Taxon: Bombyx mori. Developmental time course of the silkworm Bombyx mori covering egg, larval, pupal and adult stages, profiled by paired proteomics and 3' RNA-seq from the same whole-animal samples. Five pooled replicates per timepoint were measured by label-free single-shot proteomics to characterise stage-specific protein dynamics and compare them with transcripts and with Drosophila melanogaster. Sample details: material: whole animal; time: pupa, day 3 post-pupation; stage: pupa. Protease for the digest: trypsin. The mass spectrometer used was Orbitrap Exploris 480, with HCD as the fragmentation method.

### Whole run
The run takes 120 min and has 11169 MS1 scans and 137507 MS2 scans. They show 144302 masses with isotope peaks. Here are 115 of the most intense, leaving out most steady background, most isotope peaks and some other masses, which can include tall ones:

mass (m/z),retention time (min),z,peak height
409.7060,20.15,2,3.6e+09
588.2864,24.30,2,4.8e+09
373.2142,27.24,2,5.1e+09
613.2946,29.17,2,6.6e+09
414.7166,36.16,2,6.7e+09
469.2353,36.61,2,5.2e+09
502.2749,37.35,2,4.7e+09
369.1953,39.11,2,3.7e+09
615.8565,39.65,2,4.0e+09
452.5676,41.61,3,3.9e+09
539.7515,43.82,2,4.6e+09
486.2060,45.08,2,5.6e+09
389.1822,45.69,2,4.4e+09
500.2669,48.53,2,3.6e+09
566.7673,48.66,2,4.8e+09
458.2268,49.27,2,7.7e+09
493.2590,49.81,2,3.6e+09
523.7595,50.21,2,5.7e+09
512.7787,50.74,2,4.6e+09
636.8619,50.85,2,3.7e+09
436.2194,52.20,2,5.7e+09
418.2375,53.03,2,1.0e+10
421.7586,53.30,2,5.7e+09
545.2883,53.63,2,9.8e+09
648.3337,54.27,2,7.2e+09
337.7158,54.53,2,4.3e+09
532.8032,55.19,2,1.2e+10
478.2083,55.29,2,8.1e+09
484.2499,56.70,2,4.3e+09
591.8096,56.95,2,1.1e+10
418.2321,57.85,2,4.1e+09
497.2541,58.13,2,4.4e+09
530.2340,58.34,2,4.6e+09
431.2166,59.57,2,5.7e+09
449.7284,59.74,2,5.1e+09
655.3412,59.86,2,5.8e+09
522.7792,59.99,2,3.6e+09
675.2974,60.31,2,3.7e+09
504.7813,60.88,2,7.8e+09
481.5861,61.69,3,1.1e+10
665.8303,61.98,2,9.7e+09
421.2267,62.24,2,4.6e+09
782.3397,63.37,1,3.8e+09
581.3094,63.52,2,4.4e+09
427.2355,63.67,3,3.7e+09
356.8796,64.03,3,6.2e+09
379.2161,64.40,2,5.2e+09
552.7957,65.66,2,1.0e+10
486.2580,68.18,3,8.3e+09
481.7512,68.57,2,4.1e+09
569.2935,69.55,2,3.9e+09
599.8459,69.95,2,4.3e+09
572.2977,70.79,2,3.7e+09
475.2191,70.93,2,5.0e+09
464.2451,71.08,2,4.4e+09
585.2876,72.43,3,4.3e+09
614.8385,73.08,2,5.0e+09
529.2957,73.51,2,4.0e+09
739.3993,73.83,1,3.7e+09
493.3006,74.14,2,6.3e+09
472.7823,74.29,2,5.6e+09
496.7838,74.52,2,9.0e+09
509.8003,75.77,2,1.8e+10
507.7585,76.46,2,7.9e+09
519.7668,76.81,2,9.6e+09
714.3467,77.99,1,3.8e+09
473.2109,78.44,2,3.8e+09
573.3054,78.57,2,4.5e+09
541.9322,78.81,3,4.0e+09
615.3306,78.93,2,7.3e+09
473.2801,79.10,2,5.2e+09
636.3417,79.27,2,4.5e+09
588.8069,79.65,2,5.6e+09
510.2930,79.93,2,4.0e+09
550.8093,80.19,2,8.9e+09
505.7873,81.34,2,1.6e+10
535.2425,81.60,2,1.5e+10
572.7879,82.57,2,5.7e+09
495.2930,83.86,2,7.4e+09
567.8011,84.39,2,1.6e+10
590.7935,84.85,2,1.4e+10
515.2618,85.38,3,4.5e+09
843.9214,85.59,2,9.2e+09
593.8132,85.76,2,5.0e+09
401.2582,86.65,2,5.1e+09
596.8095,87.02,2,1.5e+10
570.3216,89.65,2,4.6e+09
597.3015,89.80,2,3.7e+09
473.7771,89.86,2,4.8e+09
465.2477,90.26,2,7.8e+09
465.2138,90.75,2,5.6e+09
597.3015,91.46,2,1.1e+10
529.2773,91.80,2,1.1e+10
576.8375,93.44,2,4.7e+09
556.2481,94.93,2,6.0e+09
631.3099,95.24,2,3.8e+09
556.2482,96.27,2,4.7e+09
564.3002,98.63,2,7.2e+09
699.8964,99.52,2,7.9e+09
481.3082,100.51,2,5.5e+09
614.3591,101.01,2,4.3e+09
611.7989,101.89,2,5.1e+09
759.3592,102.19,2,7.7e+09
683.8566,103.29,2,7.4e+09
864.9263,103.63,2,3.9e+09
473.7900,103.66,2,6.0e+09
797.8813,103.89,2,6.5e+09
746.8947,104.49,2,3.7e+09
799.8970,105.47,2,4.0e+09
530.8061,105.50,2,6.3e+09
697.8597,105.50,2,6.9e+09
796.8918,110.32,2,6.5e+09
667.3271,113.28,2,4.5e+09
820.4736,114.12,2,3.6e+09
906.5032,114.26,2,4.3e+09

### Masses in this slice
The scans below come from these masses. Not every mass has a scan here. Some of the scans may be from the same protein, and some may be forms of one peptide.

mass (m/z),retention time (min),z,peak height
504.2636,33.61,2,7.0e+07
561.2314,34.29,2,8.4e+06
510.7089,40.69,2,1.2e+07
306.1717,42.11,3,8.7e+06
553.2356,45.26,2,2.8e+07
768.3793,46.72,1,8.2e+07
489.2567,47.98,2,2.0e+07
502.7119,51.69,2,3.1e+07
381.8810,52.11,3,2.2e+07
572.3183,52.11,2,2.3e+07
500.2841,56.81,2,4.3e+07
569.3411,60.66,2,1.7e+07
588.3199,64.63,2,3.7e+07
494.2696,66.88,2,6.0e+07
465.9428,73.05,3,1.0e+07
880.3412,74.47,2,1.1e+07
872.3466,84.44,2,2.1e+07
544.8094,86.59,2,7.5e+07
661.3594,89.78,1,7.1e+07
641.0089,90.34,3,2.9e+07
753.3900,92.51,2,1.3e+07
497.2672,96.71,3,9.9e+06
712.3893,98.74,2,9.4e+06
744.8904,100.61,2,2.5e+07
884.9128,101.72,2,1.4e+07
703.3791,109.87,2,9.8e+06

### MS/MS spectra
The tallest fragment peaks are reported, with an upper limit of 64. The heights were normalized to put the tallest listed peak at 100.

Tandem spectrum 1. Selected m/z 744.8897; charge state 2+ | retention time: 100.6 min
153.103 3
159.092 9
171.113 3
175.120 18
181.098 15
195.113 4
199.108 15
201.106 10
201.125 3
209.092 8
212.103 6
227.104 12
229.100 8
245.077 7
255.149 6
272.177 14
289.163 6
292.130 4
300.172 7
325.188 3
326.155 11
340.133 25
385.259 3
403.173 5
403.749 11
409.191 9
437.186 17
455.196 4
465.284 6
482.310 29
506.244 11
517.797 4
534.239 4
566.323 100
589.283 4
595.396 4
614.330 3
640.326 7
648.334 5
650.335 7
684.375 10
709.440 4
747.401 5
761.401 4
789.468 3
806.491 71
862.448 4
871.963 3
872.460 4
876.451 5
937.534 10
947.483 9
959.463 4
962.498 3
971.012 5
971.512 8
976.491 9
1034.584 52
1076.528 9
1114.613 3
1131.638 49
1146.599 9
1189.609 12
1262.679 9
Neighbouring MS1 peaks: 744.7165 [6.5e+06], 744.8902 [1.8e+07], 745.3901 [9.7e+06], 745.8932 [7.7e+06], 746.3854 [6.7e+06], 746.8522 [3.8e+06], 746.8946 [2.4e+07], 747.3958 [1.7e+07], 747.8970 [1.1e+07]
Fragment ions: 175.12 y1 +R; 385.26 y3 +PL; 482.31 y4 +P; 595.40 y5 +L; 709.44 y6 +N; 806.49 y7 +P; 403.75 y7^2; 937.53 y8 +M; 1034.58 y9 +P; 517.80 y9^2; 1131.64 y10 +P; 566.32 y10^2; 1262.68 y11 +M; 227.10 b2 +EP; 455.20 b4 +MP; 465.28 y4-NH3; 789.47 y7-NH3; 1114.61 y10-NH3; 209.09 b2-H2O; 340.13 b3-H2O; 437.19 b4-H2O; 534.24 b5-H2O; 199.11 a2; 195.11 internal PP; 201.11 internal PM-CO; 212.10 internal PN; 229.10 internal PM; 325.19 internal PNL; 326.16 internal PMP; 650.34 internal PPMPNL
Candidate sequences:
- EPMPPMPNLPPLR (98%)
Likely interfering peptide: EDVGLNTFYYLR/2 at m/z 745.37, with 245.08 b2; 614.33 y4; 761.40 y5; 862.45 y6; 976.49 y7; 1146.60 y9

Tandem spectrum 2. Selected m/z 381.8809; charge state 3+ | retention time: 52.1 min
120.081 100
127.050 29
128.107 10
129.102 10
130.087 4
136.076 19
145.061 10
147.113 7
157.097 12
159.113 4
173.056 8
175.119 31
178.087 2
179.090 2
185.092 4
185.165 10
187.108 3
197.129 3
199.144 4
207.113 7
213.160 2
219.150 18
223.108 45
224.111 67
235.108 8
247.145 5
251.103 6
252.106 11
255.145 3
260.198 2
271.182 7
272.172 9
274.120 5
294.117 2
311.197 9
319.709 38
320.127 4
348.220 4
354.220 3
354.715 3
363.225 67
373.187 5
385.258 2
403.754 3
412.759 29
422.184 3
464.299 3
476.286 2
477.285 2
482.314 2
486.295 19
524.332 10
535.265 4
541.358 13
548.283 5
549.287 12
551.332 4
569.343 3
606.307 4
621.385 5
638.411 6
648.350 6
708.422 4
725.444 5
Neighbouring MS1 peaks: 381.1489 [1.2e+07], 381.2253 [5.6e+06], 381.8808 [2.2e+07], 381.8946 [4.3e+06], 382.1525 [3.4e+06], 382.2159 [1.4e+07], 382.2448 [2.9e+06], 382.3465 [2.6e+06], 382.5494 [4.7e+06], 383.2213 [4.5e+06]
Fragment ions: 175.12 y1 +R; 541.36 y4 +PLR; 271.18 y4^2; 638.41 y5 +P; 319.71 y5^2; 725.44 y6 +S; 363.23 y6^2; 412.76 y7^2 +V; 486.30 y8^2 +F; 173.06 b2 +GD; 320.13 b3 +F; 524.33 y4-NH3; 621.39 y5-NH3; 311.20 y5-NH3^2; 708.42 y6-NH3; 354.22 y6-H2O^2; 354.72 y6-NH3^2; 403.75 y7-H2O^2; 477.29 y8-H2O^2; 145.06 a2; 157.10 internal SP-CO; 159.11 internal VS-CO; 185.09 internal SP; 187.11 internal VS; 219.15 internal FV-CO; 247.15 internal FV; 464.30 internal PPLR; 120.08 imm(F)
Candidate sequences:
- GDFVSPPLRR (99%)

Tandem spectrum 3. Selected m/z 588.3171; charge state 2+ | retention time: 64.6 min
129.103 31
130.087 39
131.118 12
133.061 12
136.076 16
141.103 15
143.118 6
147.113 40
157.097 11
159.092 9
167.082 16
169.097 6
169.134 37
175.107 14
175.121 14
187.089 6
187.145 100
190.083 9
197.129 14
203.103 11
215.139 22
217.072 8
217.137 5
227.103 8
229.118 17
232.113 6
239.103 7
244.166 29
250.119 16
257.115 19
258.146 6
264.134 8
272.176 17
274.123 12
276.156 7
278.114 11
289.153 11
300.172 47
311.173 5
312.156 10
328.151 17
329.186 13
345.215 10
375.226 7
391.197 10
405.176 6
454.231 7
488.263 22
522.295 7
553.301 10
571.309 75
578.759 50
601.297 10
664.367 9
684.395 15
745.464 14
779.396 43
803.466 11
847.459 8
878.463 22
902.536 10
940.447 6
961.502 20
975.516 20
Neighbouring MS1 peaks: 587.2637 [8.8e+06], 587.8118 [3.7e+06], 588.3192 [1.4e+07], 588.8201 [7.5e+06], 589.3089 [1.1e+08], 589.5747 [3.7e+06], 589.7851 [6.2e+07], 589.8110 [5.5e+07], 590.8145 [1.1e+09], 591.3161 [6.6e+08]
Fragment ions: 147.11 y1 +K; 244.17 y2 +P; 345.22 y3 +T; 571.31 y5 +PE; 684.40 y6 +I; 847.46 y7 +Y; 961.50 y8 +N; 215.14 b2 +TL; 329.19 b3 +N; 129.10 y1-H2O; 130.09 y1-NH3; 553.30 y5-H2O; 197.13 b2-H2O; 311.17 b3-H2O; 312.16 b3-NH3; 187.15 a2; 328.15 internal PET; 391.20 internal LNY; 136.08 imm(Y)
Candidate sequences:
- TLNYIPETPK (99%)
Likely interfering peptide: TTPVDAAFVEK/2 at m/z 589.31, with 203.10 b2; 276.16 y2; 375.23 y3; 522.30 y4; 664.37 y6; 779.40 y7; 878.46 y8; 975.52 y9

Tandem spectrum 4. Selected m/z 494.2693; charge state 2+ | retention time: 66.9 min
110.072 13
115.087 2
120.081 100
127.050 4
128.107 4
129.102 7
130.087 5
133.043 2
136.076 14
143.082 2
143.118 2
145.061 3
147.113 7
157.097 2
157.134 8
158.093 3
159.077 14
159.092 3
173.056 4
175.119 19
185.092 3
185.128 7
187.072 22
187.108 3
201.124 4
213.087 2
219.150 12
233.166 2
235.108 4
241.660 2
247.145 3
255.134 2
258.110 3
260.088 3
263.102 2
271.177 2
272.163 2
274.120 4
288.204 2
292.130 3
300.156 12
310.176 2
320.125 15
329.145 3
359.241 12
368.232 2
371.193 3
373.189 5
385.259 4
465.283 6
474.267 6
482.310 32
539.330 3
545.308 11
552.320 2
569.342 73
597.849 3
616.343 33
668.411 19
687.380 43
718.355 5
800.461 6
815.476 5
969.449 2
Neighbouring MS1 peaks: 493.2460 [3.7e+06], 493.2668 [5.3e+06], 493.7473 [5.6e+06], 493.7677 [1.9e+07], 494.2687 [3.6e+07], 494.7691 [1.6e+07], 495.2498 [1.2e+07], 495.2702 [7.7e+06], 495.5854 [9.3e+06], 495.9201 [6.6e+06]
Compared with scan 2, the neutral mass is about 156.10 Da lighter. Recurring here: that scan's b2, b3 and y1. Shifted by that mass, divided by the ion's charge: that scan's y4 to 385.26 (y3 here), y5 to 482.31 (y4 here), y5^2 to 241.66 (y4^2 here), y6 to 569.34 (y5 here).
Fragment ions: 175.12 y1 +R; 288.20 y2 +L; 385.26 y3 +P; 482.31 y4 +P; 241.66 y4^2; 569.34 y5 +S; 668.41 y6 +V; 815.48 y7 +F; 173.06 b2 +GD; 320.13 b3 +F; 158.09 y1-NH3; 271.18 y2-NH3; 368.23 y3-NH3; 465.28 y4-NH3; 552.32 y5-NH3; 145.06 a2; 292.13 a3; 157.10 internal SP-CO; 185.09 internal SP; 187.11 internal VS; 219.15 internal FV-CO; 235.11 internal DF-CO; 247.15 internal FV; 263.10 internal DF; 120.08 imm(F)
Candidate sequences:
- GDFVSPPLR (99%)

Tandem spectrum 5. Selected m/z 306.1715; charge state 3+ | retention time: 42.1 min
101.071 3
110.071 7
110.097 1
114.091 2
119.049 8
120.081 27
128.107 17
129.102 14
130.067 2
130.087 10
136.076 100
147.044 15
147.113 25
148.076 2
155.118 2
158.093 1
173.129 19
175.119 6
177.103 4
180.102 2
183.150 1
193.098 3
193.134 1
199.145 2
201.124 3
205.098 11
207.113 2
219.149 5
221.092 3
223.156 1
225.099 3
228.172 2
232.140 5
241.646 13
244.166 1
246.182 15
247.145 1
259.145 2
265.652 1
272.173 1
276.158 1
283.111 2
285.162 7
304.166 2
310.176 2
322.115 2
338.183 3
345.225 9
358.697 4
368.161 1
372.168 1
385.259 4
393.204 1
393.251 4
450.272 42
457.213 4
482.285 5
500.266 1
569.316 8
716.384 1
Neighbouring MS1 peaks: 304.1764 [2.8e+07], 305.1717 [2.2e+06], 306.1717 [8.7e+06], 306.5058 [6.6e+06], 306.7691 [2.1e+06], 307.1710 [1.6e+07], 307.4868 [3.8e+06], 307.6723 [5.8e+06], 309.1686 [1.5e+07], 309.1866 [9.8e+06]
Fragment ions: 175.12 y1 +R; 232.14 y2 +G; 345.23 y3 +I; 482.29 y4 +H; 241.65 y4^2; 569.32 y5 +S; 285.16 y5^2; 716.38 y6 +F; 358.70 y6^2; 201.12 b2 +TV; 158.09 y1-NH3; 276.16 y5-H2O^2; 173.13 a2; 338.18 internal SHI; 372.17 internal FSH; 110.07 imm(H); 120.08 imm(F)
Candidate sequences:
- TVFSHIGR (99%)

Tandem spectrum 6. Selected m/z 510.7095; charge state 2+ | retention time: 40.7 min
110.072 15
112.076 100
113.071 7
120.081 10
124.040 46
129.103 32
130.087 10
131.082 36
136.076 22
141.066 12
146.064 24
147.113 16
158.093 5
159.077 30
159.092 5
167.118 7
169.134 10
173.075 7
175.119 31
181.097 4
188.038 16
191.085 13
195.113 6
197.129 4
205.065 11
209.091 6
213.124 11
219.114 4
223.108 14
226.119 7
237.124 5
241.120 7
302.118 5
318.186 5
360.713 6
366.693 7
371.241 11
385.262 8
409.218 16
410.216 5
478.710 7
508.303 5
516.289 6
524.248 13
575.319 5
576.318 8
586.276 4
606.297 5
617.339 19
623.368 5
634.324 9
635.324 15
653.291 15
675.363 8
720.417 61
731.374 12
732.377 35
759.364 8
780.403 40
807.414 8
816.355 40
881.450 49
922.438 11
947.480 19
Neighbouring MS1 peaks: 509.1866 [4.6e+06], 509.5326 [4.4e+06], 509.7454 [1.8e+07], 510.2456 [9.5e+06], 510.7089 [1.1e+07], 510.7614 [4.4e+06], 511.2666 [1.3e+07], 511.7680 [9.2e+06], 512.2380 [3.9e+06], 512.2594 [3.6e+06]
Fragment ions: 175.12 y1 +R; 409.22 y3 +FS; 524.25 y4 +D; 653.29 y5 +E; 816.36 y6 +Y; 205.07 b2 +GM(ox); 158.09 y1-NH3; 141.07 b2-CH4SO; 478.71 p-CH4SO^2; 120.08 imm(F); 136.08 imm(Y)
Candidate sequences:
- GM(ox)YEDFSR (99%)

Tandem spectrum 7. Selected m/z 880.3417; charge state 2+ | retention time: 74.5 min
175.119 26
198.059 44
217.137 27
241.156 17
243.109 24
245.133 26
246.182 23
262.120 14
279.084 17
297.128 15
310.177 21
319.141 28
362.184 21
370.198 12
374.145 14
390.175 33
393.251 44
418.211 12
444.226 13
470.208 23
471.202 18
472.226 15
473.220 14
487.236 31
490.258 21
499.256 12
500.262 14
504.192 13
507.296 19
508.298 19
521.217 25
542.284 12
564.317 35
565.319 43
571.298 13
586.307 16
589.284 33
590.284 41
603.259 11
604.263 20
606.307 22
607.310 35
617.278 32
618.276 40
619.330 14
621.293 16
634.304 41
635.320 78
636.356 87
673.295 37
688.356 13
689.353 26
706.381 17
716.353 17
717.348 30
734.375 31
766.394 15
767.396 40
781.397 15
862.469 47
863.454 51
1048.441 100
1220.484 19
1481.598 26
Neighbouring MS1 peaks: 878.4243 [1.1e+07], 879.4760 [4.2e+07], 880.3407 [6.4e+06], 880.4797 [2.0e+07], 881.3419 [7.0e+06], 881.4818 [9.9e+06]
Fragment ions: 175.12 y1 +R; 673.30 y5; 1048.44 y8 +PYD; 1220.48 y10 +GD; 1481.60 y13 +GGF; 279.08 b2 +MM(ox)
Candidate sequences:
- MM(ox)GGFGDPYDGYYDR (50%)
- M(ox)MGGFGDPYDGYYDR (40%)
Positional isomers that this scan does not fully resolve.

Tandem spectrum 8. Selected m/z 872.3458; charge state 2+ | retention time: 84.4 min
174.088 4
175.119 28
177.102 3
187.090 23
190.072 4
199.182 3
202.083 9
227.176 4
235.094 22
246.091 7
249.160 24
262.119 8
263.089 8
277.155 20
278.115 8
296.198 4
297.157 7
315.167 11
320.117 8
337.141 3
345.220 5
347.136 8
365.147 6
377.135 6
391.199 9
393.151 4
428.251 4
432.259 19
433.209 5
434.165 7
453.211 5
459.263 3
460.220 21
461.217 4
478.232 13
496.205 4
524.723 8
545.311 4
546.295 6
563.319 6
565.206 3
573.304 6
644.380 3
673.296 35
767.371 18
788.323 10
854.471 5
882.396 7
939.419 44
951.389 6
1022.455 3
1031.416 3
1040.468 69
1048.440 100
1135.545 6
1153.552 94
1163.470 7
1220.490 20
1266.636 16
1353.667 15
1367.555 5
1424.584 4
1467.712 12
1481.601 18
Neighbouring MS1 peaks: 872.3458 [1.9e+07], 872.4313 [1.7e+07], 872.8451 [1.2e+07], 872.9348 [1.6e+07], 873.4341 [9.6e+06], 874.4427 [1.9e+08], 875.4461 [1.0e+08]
Fragment ions: 175.12 y1 +R; 453.21 y3 +YD; 673.30 y5 +GY; 788.32 y6 +D; 951.39 y7 +Y; 1048.44 y8 +P; 524.72 y8^2; 1163.47 y9 +D; 1220.49 y10 +G; 1367.56 y11 +F; 1424.58 y12 +G; 1481.60 y13 +G; 263.09 b2 +MM; 377.14 b4 +GG; 1031.42 y8-NH3; 235.09 a2; 246.09 internal MGG; 262.12 internal GGF
Candidate sequences:
- MMGGFGDPYDGYYDR (99%)

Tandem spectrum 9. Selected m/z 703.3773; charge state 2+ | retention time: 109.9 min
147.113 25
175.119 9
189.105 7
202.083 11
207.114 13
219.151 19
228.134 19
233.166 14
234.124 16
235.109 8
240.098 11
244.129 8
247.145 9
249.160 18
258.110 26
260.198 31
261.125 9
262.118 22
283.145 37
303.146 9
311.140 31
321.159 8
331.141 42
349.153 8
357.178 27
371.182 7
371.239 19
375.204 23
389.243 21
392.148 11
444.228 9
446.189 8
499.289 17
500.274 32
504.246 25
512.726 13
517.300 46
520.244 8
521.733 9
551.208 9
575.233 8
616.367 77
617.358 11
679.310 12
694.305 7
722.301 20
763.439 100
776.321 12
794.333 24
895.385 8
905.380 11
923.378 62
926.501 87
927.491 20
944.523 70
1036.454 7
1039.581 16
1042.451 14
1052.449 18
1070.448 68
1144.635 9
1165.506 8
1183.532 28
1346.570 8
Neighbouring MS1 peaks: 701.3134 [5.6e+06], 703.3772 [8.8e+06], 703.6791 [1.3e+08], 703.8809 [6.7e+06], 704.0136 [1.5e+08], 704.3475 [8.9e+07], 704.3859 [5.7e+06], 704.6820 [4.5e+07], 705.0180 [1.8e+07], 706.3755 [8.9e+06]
Fragment ions: 175.12 y1 +R; 944.52 y8; 1144.64 y10 +SI; 262.12 b2 +NF; 349.15 b3 +S; 926.50 y8-H2O; 927.49 y8-NH3; 1039.58 y9-H2O; 331.14 b3-H2O; 444.23 b4-H2O; 234.12 a2; 321.16 a3
Candidate sequences:
- NFSIPFPIESVR (55%)
Likely interfering peptide: GGSFSDKDEFLYFVQELK/3 at m/z 703.68, with 147.11 y1; 202.08 b3; 260.20 y2; 389.24 y3; 517.30 y4; 551.21 b6; 616.37 y5; 679.31 b7; 763.44 y6; 794.33 b8; 923.38 b9; 1070.45 b10; 1183.53 b11

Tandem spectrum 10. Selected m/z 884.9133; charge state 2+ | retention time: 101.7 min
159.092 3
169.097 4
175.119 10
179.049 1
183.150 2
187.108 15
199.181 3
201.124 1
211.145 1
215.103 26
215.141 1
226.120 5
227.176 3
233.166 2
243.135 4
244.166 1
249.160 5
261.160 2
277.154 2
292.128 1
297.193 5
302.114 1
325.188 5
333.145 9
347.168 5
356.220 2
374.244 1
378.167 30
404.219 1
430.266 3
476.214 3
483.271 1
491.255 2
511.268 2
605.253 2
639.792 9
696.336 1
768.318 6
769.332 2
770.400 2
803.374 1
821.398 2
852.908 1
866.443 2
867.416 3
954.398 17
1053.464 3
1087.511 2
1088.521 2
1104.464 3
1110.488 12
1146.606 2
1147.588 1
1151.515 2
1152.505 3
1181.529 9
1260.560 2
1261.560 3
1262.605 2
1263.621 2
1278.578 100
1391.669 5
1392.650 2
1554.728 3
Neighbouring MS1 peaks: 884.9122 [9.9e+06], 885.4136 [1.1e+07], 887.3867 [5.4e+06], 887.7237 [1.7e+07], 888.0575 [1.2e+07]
Fragment ions: 175.12 y1 +R; 347.17 y3 +GD; 476.21 y4 +E; 605.25 y5 +E; 768.32 y6 +Y; 954.40 y7 +W; 1053.46 y8 +V; 1110.49 y9 +G; 1181.53 y10 +A; 1278.58 y11 +P; 639.79 y11^2; 1391.67 y12 +L; 696.34 y12^2; 1554.73 y13 +Y; 215.10 b2 +DV; 378.17 b3 +Y; 491.26 b4 +L; 1260.56 y11-H2O; 1261.56 y11-NH3; 187.11 a2; 169.10 internal PA; 183.15 internal LP-CO; 211.15 internal LP; 226.12 internal PAG; 249.16 internal YL-CO; 277.15 internal YL; 325.19 internal PAGV; 511.27 internal PAGVW; 159.09 imm(W)
Candidate sequences:
- DVYLPAGVWYEEGDR (99%)

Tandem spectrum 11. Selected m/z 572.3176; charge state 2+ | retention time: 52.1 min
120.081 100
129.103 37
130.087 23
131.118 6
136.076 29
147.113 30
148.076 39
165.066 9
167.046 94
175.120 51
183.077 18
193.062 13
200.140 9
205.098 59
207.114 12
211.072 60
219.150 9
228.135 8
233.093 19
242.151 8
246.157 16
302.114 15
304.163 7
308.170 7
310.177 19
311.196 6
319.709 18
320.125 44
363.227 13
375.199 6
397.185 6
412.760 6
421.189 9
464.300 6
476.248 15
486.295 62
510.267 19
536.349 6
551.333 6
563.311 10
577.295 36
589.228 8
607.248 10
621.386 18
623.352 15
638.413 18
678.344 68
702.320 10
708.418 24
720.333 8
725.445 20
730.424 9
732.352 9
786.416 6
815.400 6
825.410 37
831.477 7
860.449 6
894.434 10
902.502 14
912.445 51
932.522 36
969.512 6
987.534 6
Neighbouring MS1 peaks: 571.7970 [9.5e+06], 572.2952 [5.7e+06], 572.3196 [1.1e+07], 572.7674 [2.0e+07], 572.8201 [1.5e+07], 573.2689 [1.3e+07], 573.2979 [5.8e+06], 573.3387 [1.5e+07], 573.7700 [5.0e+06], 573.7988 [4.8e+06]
The same neutral mass as scan 2, at another charge and at about the same time. Shared peaks include scan 2's b3, y1, y5, y5^2, y6, y6^2, y7^2 and y8^2.
Fragment ions: 175.12 y1 +R; 638.41 y5; 319.71 y5^2; 725.45 y6 +S; 363.23 y6^2; 412.76 y7^2 +V; 486.30 y8^2 +F; 320.13 b3 +GDF; 969.51 b9; 621.39 y5-NH3; 311.20 y5-NH3^2; 708.42 y6-NH3; 302.11 b3-H2O; 563.31 p-H2O^2; 464.30 internal PPLR; 120.08 imm(F)
Candidate sequences:
- GDFVSPPLRR (99%)

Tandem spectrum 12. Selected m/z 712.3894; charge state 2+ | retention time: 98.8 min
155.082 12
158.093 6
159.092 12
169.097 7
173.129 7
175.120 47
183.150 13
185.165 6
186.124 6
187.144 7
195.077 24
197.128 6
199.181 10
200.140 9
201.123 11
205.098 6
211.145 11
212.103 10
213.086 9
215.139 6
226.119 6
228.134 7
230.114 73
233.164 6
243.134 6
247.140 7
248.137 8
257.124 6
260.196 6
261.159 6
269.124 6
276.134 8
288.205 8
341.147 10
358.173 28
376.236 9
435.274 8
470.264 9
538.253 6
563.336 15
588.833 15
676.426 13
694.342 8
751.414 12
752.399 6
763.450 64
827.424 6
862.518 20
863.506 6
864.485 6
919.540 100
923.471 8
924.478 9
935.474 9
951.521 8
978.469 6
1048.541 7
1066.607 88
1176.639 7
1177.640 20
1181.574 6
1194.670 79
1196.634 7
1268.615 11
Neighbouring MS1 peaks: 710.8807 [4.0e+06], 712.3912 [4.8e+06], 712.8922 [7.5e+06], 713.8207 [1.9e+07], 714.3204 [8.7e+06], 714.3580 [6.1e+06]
Fragment ions: 175.12 y1 +R; 288.21 y2 +I; 435.27 y3 +F; 563.34 y4 +Q; 676.43 y5 +L; 763.45 y6 +S; 862.52 y7 +V; 919.54 y8 +G; 1066.61 y9 +F; 1194.67 y10 +Q; 230.11 b2 +TQ; 358.17 b3 +Q; 158.09 y1-NH3; 1177.64 y10-NH3; 588.83 y10-H2O^2; 212.10 b2-H2O; 213.09 b2-NH3; 341.15 b3-NH3; 173.13 internal SL-CO; 201.12 internal SL; 205.10 internal FG; 233.16 internal FI-CO; 257.12 internal QQ; 261.16 internal FI; 276.13 internal QF
Candidate sequences:
- TQQFGVSLQFIR (99%)

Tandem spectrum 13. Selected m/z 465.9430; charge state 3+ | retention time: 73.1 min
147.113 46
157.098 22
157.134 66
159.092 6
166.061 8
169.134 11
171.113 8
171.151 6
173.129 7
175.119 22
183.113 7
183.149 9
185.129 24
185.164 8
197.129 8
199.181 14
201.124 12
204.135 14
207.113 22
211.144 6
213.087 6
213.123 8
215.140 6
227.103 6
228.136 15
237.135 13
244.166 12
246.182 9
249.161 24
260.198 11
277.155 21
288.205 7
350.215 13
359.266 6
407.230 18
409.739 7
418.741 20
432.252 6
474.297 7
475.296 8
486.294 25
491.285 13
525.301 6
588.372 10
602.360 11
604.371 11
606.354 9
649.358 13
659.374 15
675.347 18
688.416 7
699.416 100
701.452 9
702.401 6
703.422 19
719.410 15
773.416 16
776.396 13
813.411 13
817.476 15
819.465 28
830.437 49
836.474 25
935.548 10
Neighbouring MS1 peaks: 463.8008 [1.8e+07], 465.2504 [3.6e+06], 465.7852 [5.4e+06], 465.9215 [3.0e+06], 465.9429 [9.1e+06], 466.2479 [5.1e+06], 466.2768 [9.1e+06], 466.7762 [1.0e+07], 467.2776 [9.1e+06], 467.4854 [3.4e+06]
Fragment ions: 175.12 y1 +R; 288.21 y2 +I; 602.36 y5 +TNV; 699.42 y6 +P; 350.22 y6^2; 836.47 y7 +H; 418.74 y7^2; 935.55 y8 +V; 606.35 y10^2 +YL; 185.13 b2 +AL; 409.74 y7-H2O^2; 157.13 a2; 525.30 internal PTNVI
Candidate sequences:
- ALYLVHPTNVIR (99%)

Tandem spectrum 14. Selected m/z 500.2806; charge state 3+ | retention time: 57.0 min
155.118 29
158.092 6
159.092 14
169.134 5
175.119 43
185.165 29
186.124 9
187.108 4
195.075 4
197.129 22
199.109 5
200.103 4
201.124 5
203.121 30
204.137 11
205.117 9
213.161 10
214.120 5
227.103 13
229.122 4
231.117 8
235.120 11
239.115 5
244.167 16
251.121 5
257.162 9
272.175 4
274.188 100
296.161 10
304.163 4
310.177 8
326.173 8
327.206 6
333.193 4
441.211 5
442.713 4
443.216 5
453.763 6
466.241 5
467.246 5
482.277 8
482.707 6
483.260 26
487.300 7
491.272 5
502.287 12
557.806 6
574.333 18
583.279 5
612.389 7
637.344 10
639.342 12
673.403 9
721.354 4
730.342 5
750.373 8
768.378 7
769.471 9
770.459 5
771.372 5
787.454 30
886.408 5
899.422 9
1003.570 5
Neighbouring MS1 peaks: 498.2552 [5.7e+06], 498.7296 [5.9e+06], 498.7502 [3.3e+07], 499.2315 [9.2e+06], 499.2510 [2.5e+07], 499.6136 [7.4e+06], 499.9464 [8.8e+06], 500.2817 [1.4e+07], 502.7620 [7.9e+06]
Fragment ions: nothing assigned
Candidate sequences: none found

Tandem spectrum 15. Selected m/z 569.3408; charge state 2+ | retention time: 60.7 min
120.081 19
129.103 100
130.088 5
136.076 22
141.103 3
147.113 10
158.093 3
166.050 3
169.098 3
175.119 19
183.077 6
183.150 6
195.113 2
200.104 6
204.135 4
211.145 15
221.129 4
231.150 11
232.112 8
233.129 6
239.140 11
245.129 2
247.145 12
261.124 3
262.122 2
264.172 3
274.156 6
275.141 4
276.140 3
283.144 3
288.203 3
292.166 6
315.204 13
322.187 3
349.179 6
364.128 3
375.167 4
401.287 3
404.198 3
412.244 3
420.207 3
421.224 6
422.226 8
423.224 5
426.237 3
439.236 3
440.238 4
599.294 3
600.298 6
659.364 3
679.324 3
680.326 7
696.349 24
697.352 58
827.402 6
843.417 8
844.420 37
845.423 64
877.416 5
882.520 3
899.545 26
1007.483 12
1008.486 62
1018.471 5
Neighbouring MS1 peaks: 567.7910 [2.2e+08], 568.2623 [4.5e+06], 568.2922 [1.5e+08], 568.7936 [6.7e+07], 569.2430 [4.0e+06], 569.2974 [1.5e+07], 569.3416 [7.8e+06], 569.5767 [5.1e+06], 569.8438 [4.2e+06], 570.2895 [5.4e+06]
Fragment ions: nothing assigned
Candidate sequences: no peptide assigned

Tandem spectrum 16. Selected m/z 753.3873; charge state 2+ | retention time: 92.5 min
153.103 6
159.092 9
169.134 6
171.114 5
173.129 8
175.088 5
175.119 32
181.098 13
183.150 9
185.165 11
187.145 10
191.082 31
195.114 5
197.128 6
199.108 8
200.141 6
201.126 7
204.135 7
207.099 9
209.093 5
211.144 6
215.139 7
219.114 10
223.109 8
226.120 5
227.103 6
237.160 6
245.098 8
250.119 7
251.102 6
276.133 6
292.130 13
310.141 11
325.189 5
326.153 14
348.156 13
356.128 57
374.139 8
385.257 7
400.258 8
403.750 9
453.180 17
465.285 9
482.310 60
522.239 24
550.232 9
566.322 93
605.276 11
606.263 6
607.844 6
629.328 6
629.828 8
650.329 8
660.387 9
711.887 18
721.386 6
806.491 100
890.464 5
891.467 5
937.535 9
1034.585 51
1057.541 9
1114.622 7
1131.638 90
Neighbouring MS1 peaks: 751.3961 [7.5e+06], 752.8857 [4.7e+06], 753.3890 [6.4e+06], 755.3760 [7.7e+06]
Fragment ions: 175.12 y1 +R; 385.26 y3 +PL; 482.31 y4 +P; 806.49 y7 +PNL; 403.75 y7^2; 937.54 y8 +M; 1034.59 y9 +P; 1131.64 y10 +P; 566.32 y10^2; 227.10 b2 +EP; 374.14 b3 +M(ox); 465.29 y4-NH3; 209.09 b2-H2O; 310.14 b3-CH4SO; 356.13 b3-H2O; 453.18 b4-H2O; 550.23 b5-H2O; 199.11 a2; 183.15 internal LP-CO; 195.11 internal PP; 211.14 internal LP; 245.10 internal PM(ox); 325.19 internal PNL; 326.15 internal PPM
Candidate sequences:
- EPM(ox)PPMPNLPPLR at M+1 (99%)

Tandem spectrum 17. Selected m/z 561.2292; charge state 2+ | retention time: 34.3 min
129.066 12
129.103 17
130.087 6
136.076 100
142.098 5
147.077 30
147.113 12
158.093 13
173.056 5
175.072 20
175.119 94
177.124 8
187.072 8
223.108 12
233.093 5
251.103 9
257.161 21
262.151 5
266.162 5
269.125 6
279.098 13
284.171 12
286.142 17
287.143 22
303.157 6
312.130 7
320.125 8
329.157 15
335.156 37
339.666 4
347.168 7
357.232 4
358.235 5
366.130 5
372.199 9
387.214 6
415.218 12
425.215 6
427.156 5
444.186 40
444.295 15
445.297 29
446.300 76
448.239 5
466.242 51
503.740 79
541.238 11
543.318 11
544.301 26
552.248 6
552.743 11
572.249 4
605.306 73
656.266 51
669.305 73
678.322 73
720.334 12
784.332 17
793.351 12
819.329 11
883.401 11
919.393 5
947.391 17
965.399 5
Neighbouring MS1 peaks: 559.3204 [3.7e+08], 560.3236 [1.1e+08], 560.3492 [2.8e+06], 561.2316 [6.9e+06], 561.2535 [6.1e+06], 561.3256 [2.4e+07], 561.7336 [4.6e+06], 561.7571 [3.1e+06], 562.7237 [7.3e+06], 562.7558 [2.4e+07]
Fragment ions: 175.12 y1 +R; 262.15 y2 +S; 425.22 y3 +Y; 572.25 y4 +M(ox); 669.31 y5 +P; 335.16 y5^2; 784.33 y6 +D; 947.39 y7 +Y; 175.07 b2 +SS; 158.09 y1-NH3; 605.31 y5-CH4SO; 303.16 y5-CH4SO^2; 720.33 y6-CH4SO; 883.40 y7-CH4SO; 320.13 b3-H2O; 147.08 a2; 366.13 internal SYD; 136.08 imm(Y)
Candidate sequences:
- SSYDPM(ox)YSR (90%)

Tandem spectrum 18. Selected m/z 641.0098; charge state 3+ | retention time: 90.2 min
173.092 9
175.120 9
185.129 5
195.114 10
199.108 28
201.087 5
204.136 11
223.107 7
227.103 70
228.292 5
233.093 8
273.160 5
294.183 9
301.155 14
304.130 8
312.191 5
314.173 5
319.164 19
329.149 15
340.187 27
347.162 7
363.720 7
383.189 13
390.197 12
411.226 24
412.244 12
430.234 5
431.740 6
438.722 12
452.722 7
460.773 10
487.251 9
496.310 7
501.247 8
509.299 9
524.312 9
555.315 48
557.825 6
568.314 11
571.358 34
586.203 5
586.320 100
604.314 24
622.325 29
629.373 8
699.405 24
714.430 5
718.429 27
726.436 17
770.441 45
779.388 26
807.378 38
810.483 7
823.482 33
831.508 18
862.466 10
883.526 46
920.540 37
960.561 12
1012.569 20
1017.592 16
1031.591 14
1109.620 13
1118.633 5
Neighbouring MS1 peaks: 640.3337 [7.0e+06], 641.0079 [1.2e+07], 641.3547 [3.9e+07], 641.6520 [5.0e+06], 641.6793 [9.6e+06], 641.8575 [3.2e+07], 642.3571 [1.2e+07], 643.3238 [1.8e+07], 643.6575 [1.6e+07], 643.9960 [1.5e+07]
Fragment ions: 175.12 y1 +R; 629.37 y5; 726.44 y6 +P; 363.72 y6^2; 823.48 y7 +P; 412.24 y7^2; 920.54 y8 +P; 460.77 y8^2; 1017.59 y9 +P; 509.30 y9^2; 557.83 y10^2 +P; 807.38 b7; 452.72 b8^2 +P; 501.25 b9^2 +P; 779.39 a7
Candidate sequences:
- AFGRDPYPPPPPPPFLR (90%)
Likely interfering peptide: TAPEIALPGLDGK/2 at m/z 641.36, with 173.09 b2; 204.14 y2; 319.16 y3; 586.32 y6; 699.41 y7; 770.44 y8; 883.53 y9; 1012.57 y10; 1109.62 y11

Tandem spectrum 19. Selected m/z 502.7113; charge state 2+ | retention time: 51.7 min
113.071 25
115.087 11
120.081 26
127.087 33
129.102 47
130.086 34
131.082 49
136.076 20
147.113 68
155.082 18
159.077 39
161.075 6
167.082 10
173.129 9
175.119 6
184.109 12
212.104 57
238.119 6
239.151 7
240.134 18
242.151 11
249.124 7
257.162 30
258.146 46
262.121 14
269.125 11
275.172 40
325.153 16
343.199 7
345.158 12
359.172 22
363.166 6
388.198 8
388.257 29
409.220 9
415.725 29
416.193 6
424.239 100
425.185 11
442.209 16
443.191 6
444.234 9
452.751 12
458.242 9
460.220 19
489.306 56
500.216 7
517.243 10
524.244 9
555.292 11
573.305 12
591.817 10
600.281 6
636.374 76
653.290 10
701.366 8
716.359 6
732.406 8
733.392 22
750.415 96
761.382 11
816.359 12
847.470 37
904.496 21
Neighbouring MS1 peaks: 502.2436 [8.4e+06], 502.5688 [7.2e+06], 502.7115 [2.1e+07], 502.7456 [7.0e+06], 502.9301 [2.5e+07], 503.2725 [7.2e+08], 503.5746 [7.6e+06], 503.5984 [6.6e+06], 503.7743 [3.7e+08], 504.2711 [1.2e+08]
Compared with scan 6, this peptide measures about 16.00 Da lighter. Shared peaks include scan 6's y1, y3, y4, y5 and y6.
Fragment ions: 175.12 y1 +R; 409.22 y3 +FS; 524.24 y4 +D; 653.29 y5 +E; 816.36 y6 +Y; 161.08 a2; 120.08 imm(F); 136.08 imm(Y)
Candidate sequences:
- GMYEDFSR (90%)
Likely interfering peptide: TGPNFTIQK/2 at m/z 503.27, with 147.11 y1; 159.08 b2; 275.17 y2; 388.26 y3; 489.31 y4; 517.24 b5; 636.37 y5; 750.42 y6; 847.47 y7; 904.50 y8

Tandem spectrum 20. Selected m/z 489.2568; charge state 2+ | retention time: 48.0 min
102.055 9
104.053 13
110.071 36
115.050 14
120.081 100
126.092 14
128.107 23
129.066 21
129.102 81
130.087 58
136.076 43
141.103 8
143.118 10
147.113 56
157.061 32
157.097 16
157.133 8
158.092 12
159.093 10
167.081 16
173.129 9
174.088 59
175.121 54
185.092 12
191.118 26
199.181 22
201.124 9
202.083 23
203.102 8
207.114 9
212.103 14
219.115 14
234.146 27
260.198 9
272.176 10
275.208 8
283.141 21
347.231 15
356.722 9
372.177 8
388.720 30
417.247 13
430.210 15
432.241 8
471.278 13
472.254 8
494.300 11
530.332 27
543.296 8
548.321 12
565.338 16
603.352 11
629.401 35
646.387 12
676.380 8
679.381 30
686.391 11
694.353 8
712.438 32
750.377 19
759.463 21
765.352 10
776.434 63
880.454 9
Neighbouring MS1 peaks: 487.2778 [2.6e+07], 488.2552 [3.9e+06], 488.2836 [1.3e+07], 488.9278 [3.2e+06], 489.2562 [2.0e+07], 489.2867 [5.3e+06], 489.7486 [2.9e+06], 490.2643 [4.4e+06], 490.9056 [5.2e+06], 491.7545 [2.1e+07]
Fragment ions: 147.11 y1 +K; 234.15 y2 +S; 347.23 y3 +L; 494.30 y4 +F; 565.34 y5 +A; 679.38 y6 +N; 776.43 y7 +P; 388.72 y7^2; 432.24 y8^2 +S; 202.08 b2 +NS; 129.10 y1-H2O; 130.09 y1-NH3; 174.09 a2; 283.14 internal PNA; 430.21 internal PNAF; 543.30 internal PNAFL; 120.08 imm(F)
Candidate sequences:
- NSPNAFLSK (99%)

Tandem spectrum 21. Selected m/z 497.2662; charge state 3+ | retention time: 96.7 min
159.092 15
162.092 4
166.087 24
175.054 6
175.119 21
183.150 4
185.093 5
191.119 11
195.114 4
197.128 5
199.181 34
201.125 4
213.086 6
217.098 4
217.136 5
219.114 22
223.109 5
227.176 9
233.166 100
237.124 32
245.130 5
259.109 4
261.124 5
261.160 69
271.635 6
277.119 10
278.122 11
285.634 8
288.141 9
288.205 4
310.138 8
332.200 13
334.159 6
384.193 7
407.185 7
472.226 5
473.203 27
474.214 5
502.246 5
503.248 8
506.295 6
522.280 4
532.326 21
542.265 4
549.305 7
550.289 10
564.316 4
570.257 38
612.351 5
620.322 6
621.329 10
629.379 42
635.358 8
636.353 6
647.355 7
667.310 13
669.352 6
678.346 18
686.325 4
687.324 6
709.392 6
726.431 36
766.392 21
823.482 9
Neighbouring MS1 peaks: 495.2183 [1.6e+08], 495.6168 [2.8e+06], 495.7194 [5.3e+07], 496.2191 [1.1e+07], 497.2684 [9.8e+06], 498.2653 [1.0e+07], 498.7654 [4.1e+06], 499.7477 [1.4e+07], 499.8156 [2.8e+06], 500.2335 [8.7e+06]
Relative to scan 18, this peptide measures about 431.23 Da lighter. The peaks in common include scan 18's y1, y5, y6 and y7.
Fragment ions: 175.12 y1 +R; 288.21 y2 +L; 532.33 y4 +PF; 629.38 y5 +P; 726.43 y6 +P; 823.48 y7 +P; 213.09 b2 +DP; 473.20 b4 +YP; 570.26 b5 +P; 667.31 b6 +P; 612.35 y5-NH3; 185.09 a2; 542.27 a5
Candidate sequences:
- DPYPPPPPPPFLR (99%)

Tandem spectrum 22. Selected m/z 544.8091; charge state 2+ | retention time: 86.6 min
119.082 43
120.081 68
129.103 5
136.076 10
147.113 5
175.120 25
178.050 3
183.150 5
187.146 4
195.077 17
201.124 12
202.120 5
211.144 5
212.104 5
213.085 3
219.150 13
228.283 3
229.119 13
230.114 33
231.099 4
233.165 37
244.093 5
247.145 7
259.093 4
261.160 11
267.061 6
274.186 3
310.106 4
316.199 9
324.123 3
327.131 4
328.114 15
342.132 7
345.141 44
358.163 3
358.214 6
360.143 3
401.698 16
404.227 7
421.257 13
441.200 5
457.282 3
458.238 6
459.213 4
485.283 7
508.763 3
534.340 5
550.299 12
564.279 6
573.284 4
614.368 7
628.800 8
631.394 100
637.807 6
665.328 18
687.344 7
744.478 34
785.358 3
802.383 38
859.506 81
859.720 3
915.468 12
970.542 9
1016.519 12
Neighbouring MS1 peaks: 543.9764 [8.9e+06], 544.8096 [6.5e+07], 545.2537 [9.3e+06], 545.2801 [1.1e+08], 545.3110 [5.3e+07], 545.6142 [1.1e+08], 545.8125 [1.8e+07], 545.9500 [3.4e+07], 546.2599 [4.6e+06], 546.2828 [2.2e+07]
Fragment ions: 175.12 y1 +R; 274.19 y2 +V; 421.26 y3 +F; 534.34 y4 +I; 631.39 y5 +P; 316.20 y5^2; 744.48 y6 +L; 859.51 y7 +D; 230.11 b2 +TQ; 345.14 b3 +D; 404.23 y3-NH3; 614.37 y5-NH3; 970.54 y8-NH3; 485.28 y8-H2O^2; 212.10 b2-H2O; 213.09 b2-NH3; 327.13 b3-H2O; 328.11 b3-NH3; 441.20 b4-NH3; 202.12 a2; 183.15 internal LP-CO; 201.12 internal DL-CO; 211.14 internal LP; 219.15 internal FV-CO; 229.12 internal DL; 244.09 internal QD; 247.15 internal FV; 358.21 internal PIF; 457.28 internal PIFV; 120.08 imm(F)
Candidate sequences:
- TQDLPIFVR (99%)
Likely interfering peptide: LFVEETIHDEFVR/3 at m/z 545.28, with 261.16 b2; 550.30 y4; 665.33 y5; 802.38 y6; 915.47 y7; 1016.52 y8

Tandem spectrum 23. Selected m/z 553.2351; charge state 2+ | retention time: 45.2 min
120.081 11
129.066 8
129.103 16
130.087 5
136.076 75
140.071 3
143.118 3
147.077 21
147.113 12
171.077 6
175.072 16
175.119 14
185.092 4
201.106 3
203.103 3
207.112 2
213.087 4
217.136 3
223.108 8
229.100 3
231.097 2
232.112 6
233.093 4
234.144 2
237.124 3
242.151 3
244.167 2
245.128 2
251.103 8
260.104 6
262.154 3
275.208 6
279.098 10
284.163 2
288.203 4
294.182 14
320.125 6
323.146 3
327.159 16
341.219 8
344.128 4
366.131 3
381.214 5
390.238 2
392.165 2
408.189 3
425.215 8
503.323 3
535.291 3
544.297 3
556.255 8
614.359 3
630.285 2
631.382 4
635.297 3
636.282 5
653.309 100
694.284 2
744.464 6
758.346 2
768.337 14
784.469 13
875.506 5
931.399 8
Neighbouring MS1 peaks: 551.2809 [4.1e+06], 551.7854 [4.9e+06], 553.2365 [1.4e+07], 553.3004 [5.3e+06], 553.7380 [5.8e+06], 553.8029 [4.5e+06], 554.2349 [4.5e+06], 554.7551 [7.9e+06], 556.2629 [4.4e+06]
Against scan 17, the neutral mass is about 15.99 Da lighter. The peaks in common include that scan's b2, y1, y2 and y3. Shifted by that mass, divided by the ion's charge: that scan's y4 to 556.26, y5 to 653.31, y5^2 to 327.16, y6 to 768.34, y7 to 931.40.
Fragment ions: 175.12 y1 +R; 262.15 y2 +S; 425.22 y3 +Y; 556.26 y4 +M; 653.31 y5 +P; 327.16 y5^2; 768.34 y6 +D; 931.40 y7 +Y; 175.07 b2 +SS; 245.13 y2-NH3; 408.19 y3-NH3; 635.30 y5-H2O; 636.28 y5-NH3; 320.13 b3-H2O; 147.08 a2; 185.09 internal DP-CO; 201.11 internal PM-CO; 213.09 internal DP; 223.11 internal SY-CO; 229.10 internal PM; 233.09 internal SY-H2O; 251.10 internal SY; 279.10 internal YD; 344.13 internal DPM; 366.13 internal SYD; 392.17 internal PMY; 136.08 imm(Y)
Candidate sequences:
- SSYDPMYSR (99%)

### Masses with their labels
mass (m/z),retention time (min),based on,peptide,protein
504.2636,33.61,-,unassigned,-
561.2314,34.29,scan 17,SSYDPM(ox)YSR,lark
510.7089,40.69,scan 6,GM(ox)YEDFSR,lark
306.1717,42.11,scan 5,TVFSHIGR,Myogenesis-regulating glycosidase-like (A0A8R1WIV0)
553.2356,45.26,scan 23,SSYDPMYSR,lark
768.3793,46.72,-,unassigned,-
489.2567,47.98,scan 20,NSPNAFLSK,Glutamine synthetase (A0A8R2AKB4)
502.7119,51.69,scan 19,GMYEDFSR,lark
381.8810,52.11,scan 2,GDFVSPPLRR,lark
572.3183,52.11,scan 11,GDFVSPPLRR,lark
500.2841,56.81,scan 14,unassigned,-
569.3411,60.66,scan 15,unassigned,-
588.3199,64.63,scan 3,TLNYIPETPK,Glutamine synthetase (A0A8R2AKB4)
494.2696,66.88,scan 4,GDFVSPPLR,lark
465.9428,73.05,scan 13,ALYLVHPTNVIR,Rho GTPase-activating protein 1 (A0A8R2LUN2)
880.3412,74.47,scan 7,MM(ox)GGFGDPYDGYYDR (site uncertain),lark
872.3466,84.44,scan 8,MMGGFGDPYDGYYDR,lark
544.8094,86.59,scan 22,TQDLPIFVR,Myogenesis-regulating glycosidase-like (A0A8R1WIV0)
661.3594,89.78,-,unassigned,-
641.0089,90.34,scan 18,AFGRDPYPPPPPPPFLR,lark
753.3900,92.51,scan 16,EPM(ox)PPMPNLPPLR at M+1,lark
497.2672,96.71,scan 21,DPYPPPPPPPFLR,lark
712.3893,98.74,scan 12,TQQFGVSLQFIR,Rho GTPase-activating protein 1 (A0A8R2LUN2)
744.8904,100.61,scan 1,EPMPPMPNLPPLR,lark
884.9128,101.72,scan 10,DVYLPAGVWYEEGDR,Myogenesis-regulating glycosidase-like (A0A8R1WIV0)
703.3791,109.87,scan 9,NFSIPFPIESVR (uncertain),"Uncharacterized protein (A0A8R2AVC6), if the peptide is right"

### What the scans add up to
- Scans 1, 2, 4, 6, 7, 8, 11, 16, 17, 18, 19, 21 and 23: 8 peptides of Lark-PA (lark, Q5I7M6). These scans cover residues 198-214, 217-231, 264-286, 294-302 and 314-321 of its 343 residues.
- Scans 3 and 20: 2 peptides of Glutamine synthetase (A0A8R2AKB4). These scans cover residues 22-30 and 66-75 of its 383 residues.
- Scans 5, 10 and 22: 3 peptides of Myogenesis-regulating glycosidase-like (A0A8R1WIV0). These scans cover residues 58-65, 447-455 and 611-625 of its 679 residues.
- Scans 12 and 13: 2 peptides of Rho GTPase-activating protein 1 (A0A8R2LUN2). These scans cover residues 200-211 and 298-309 of its 493 residues.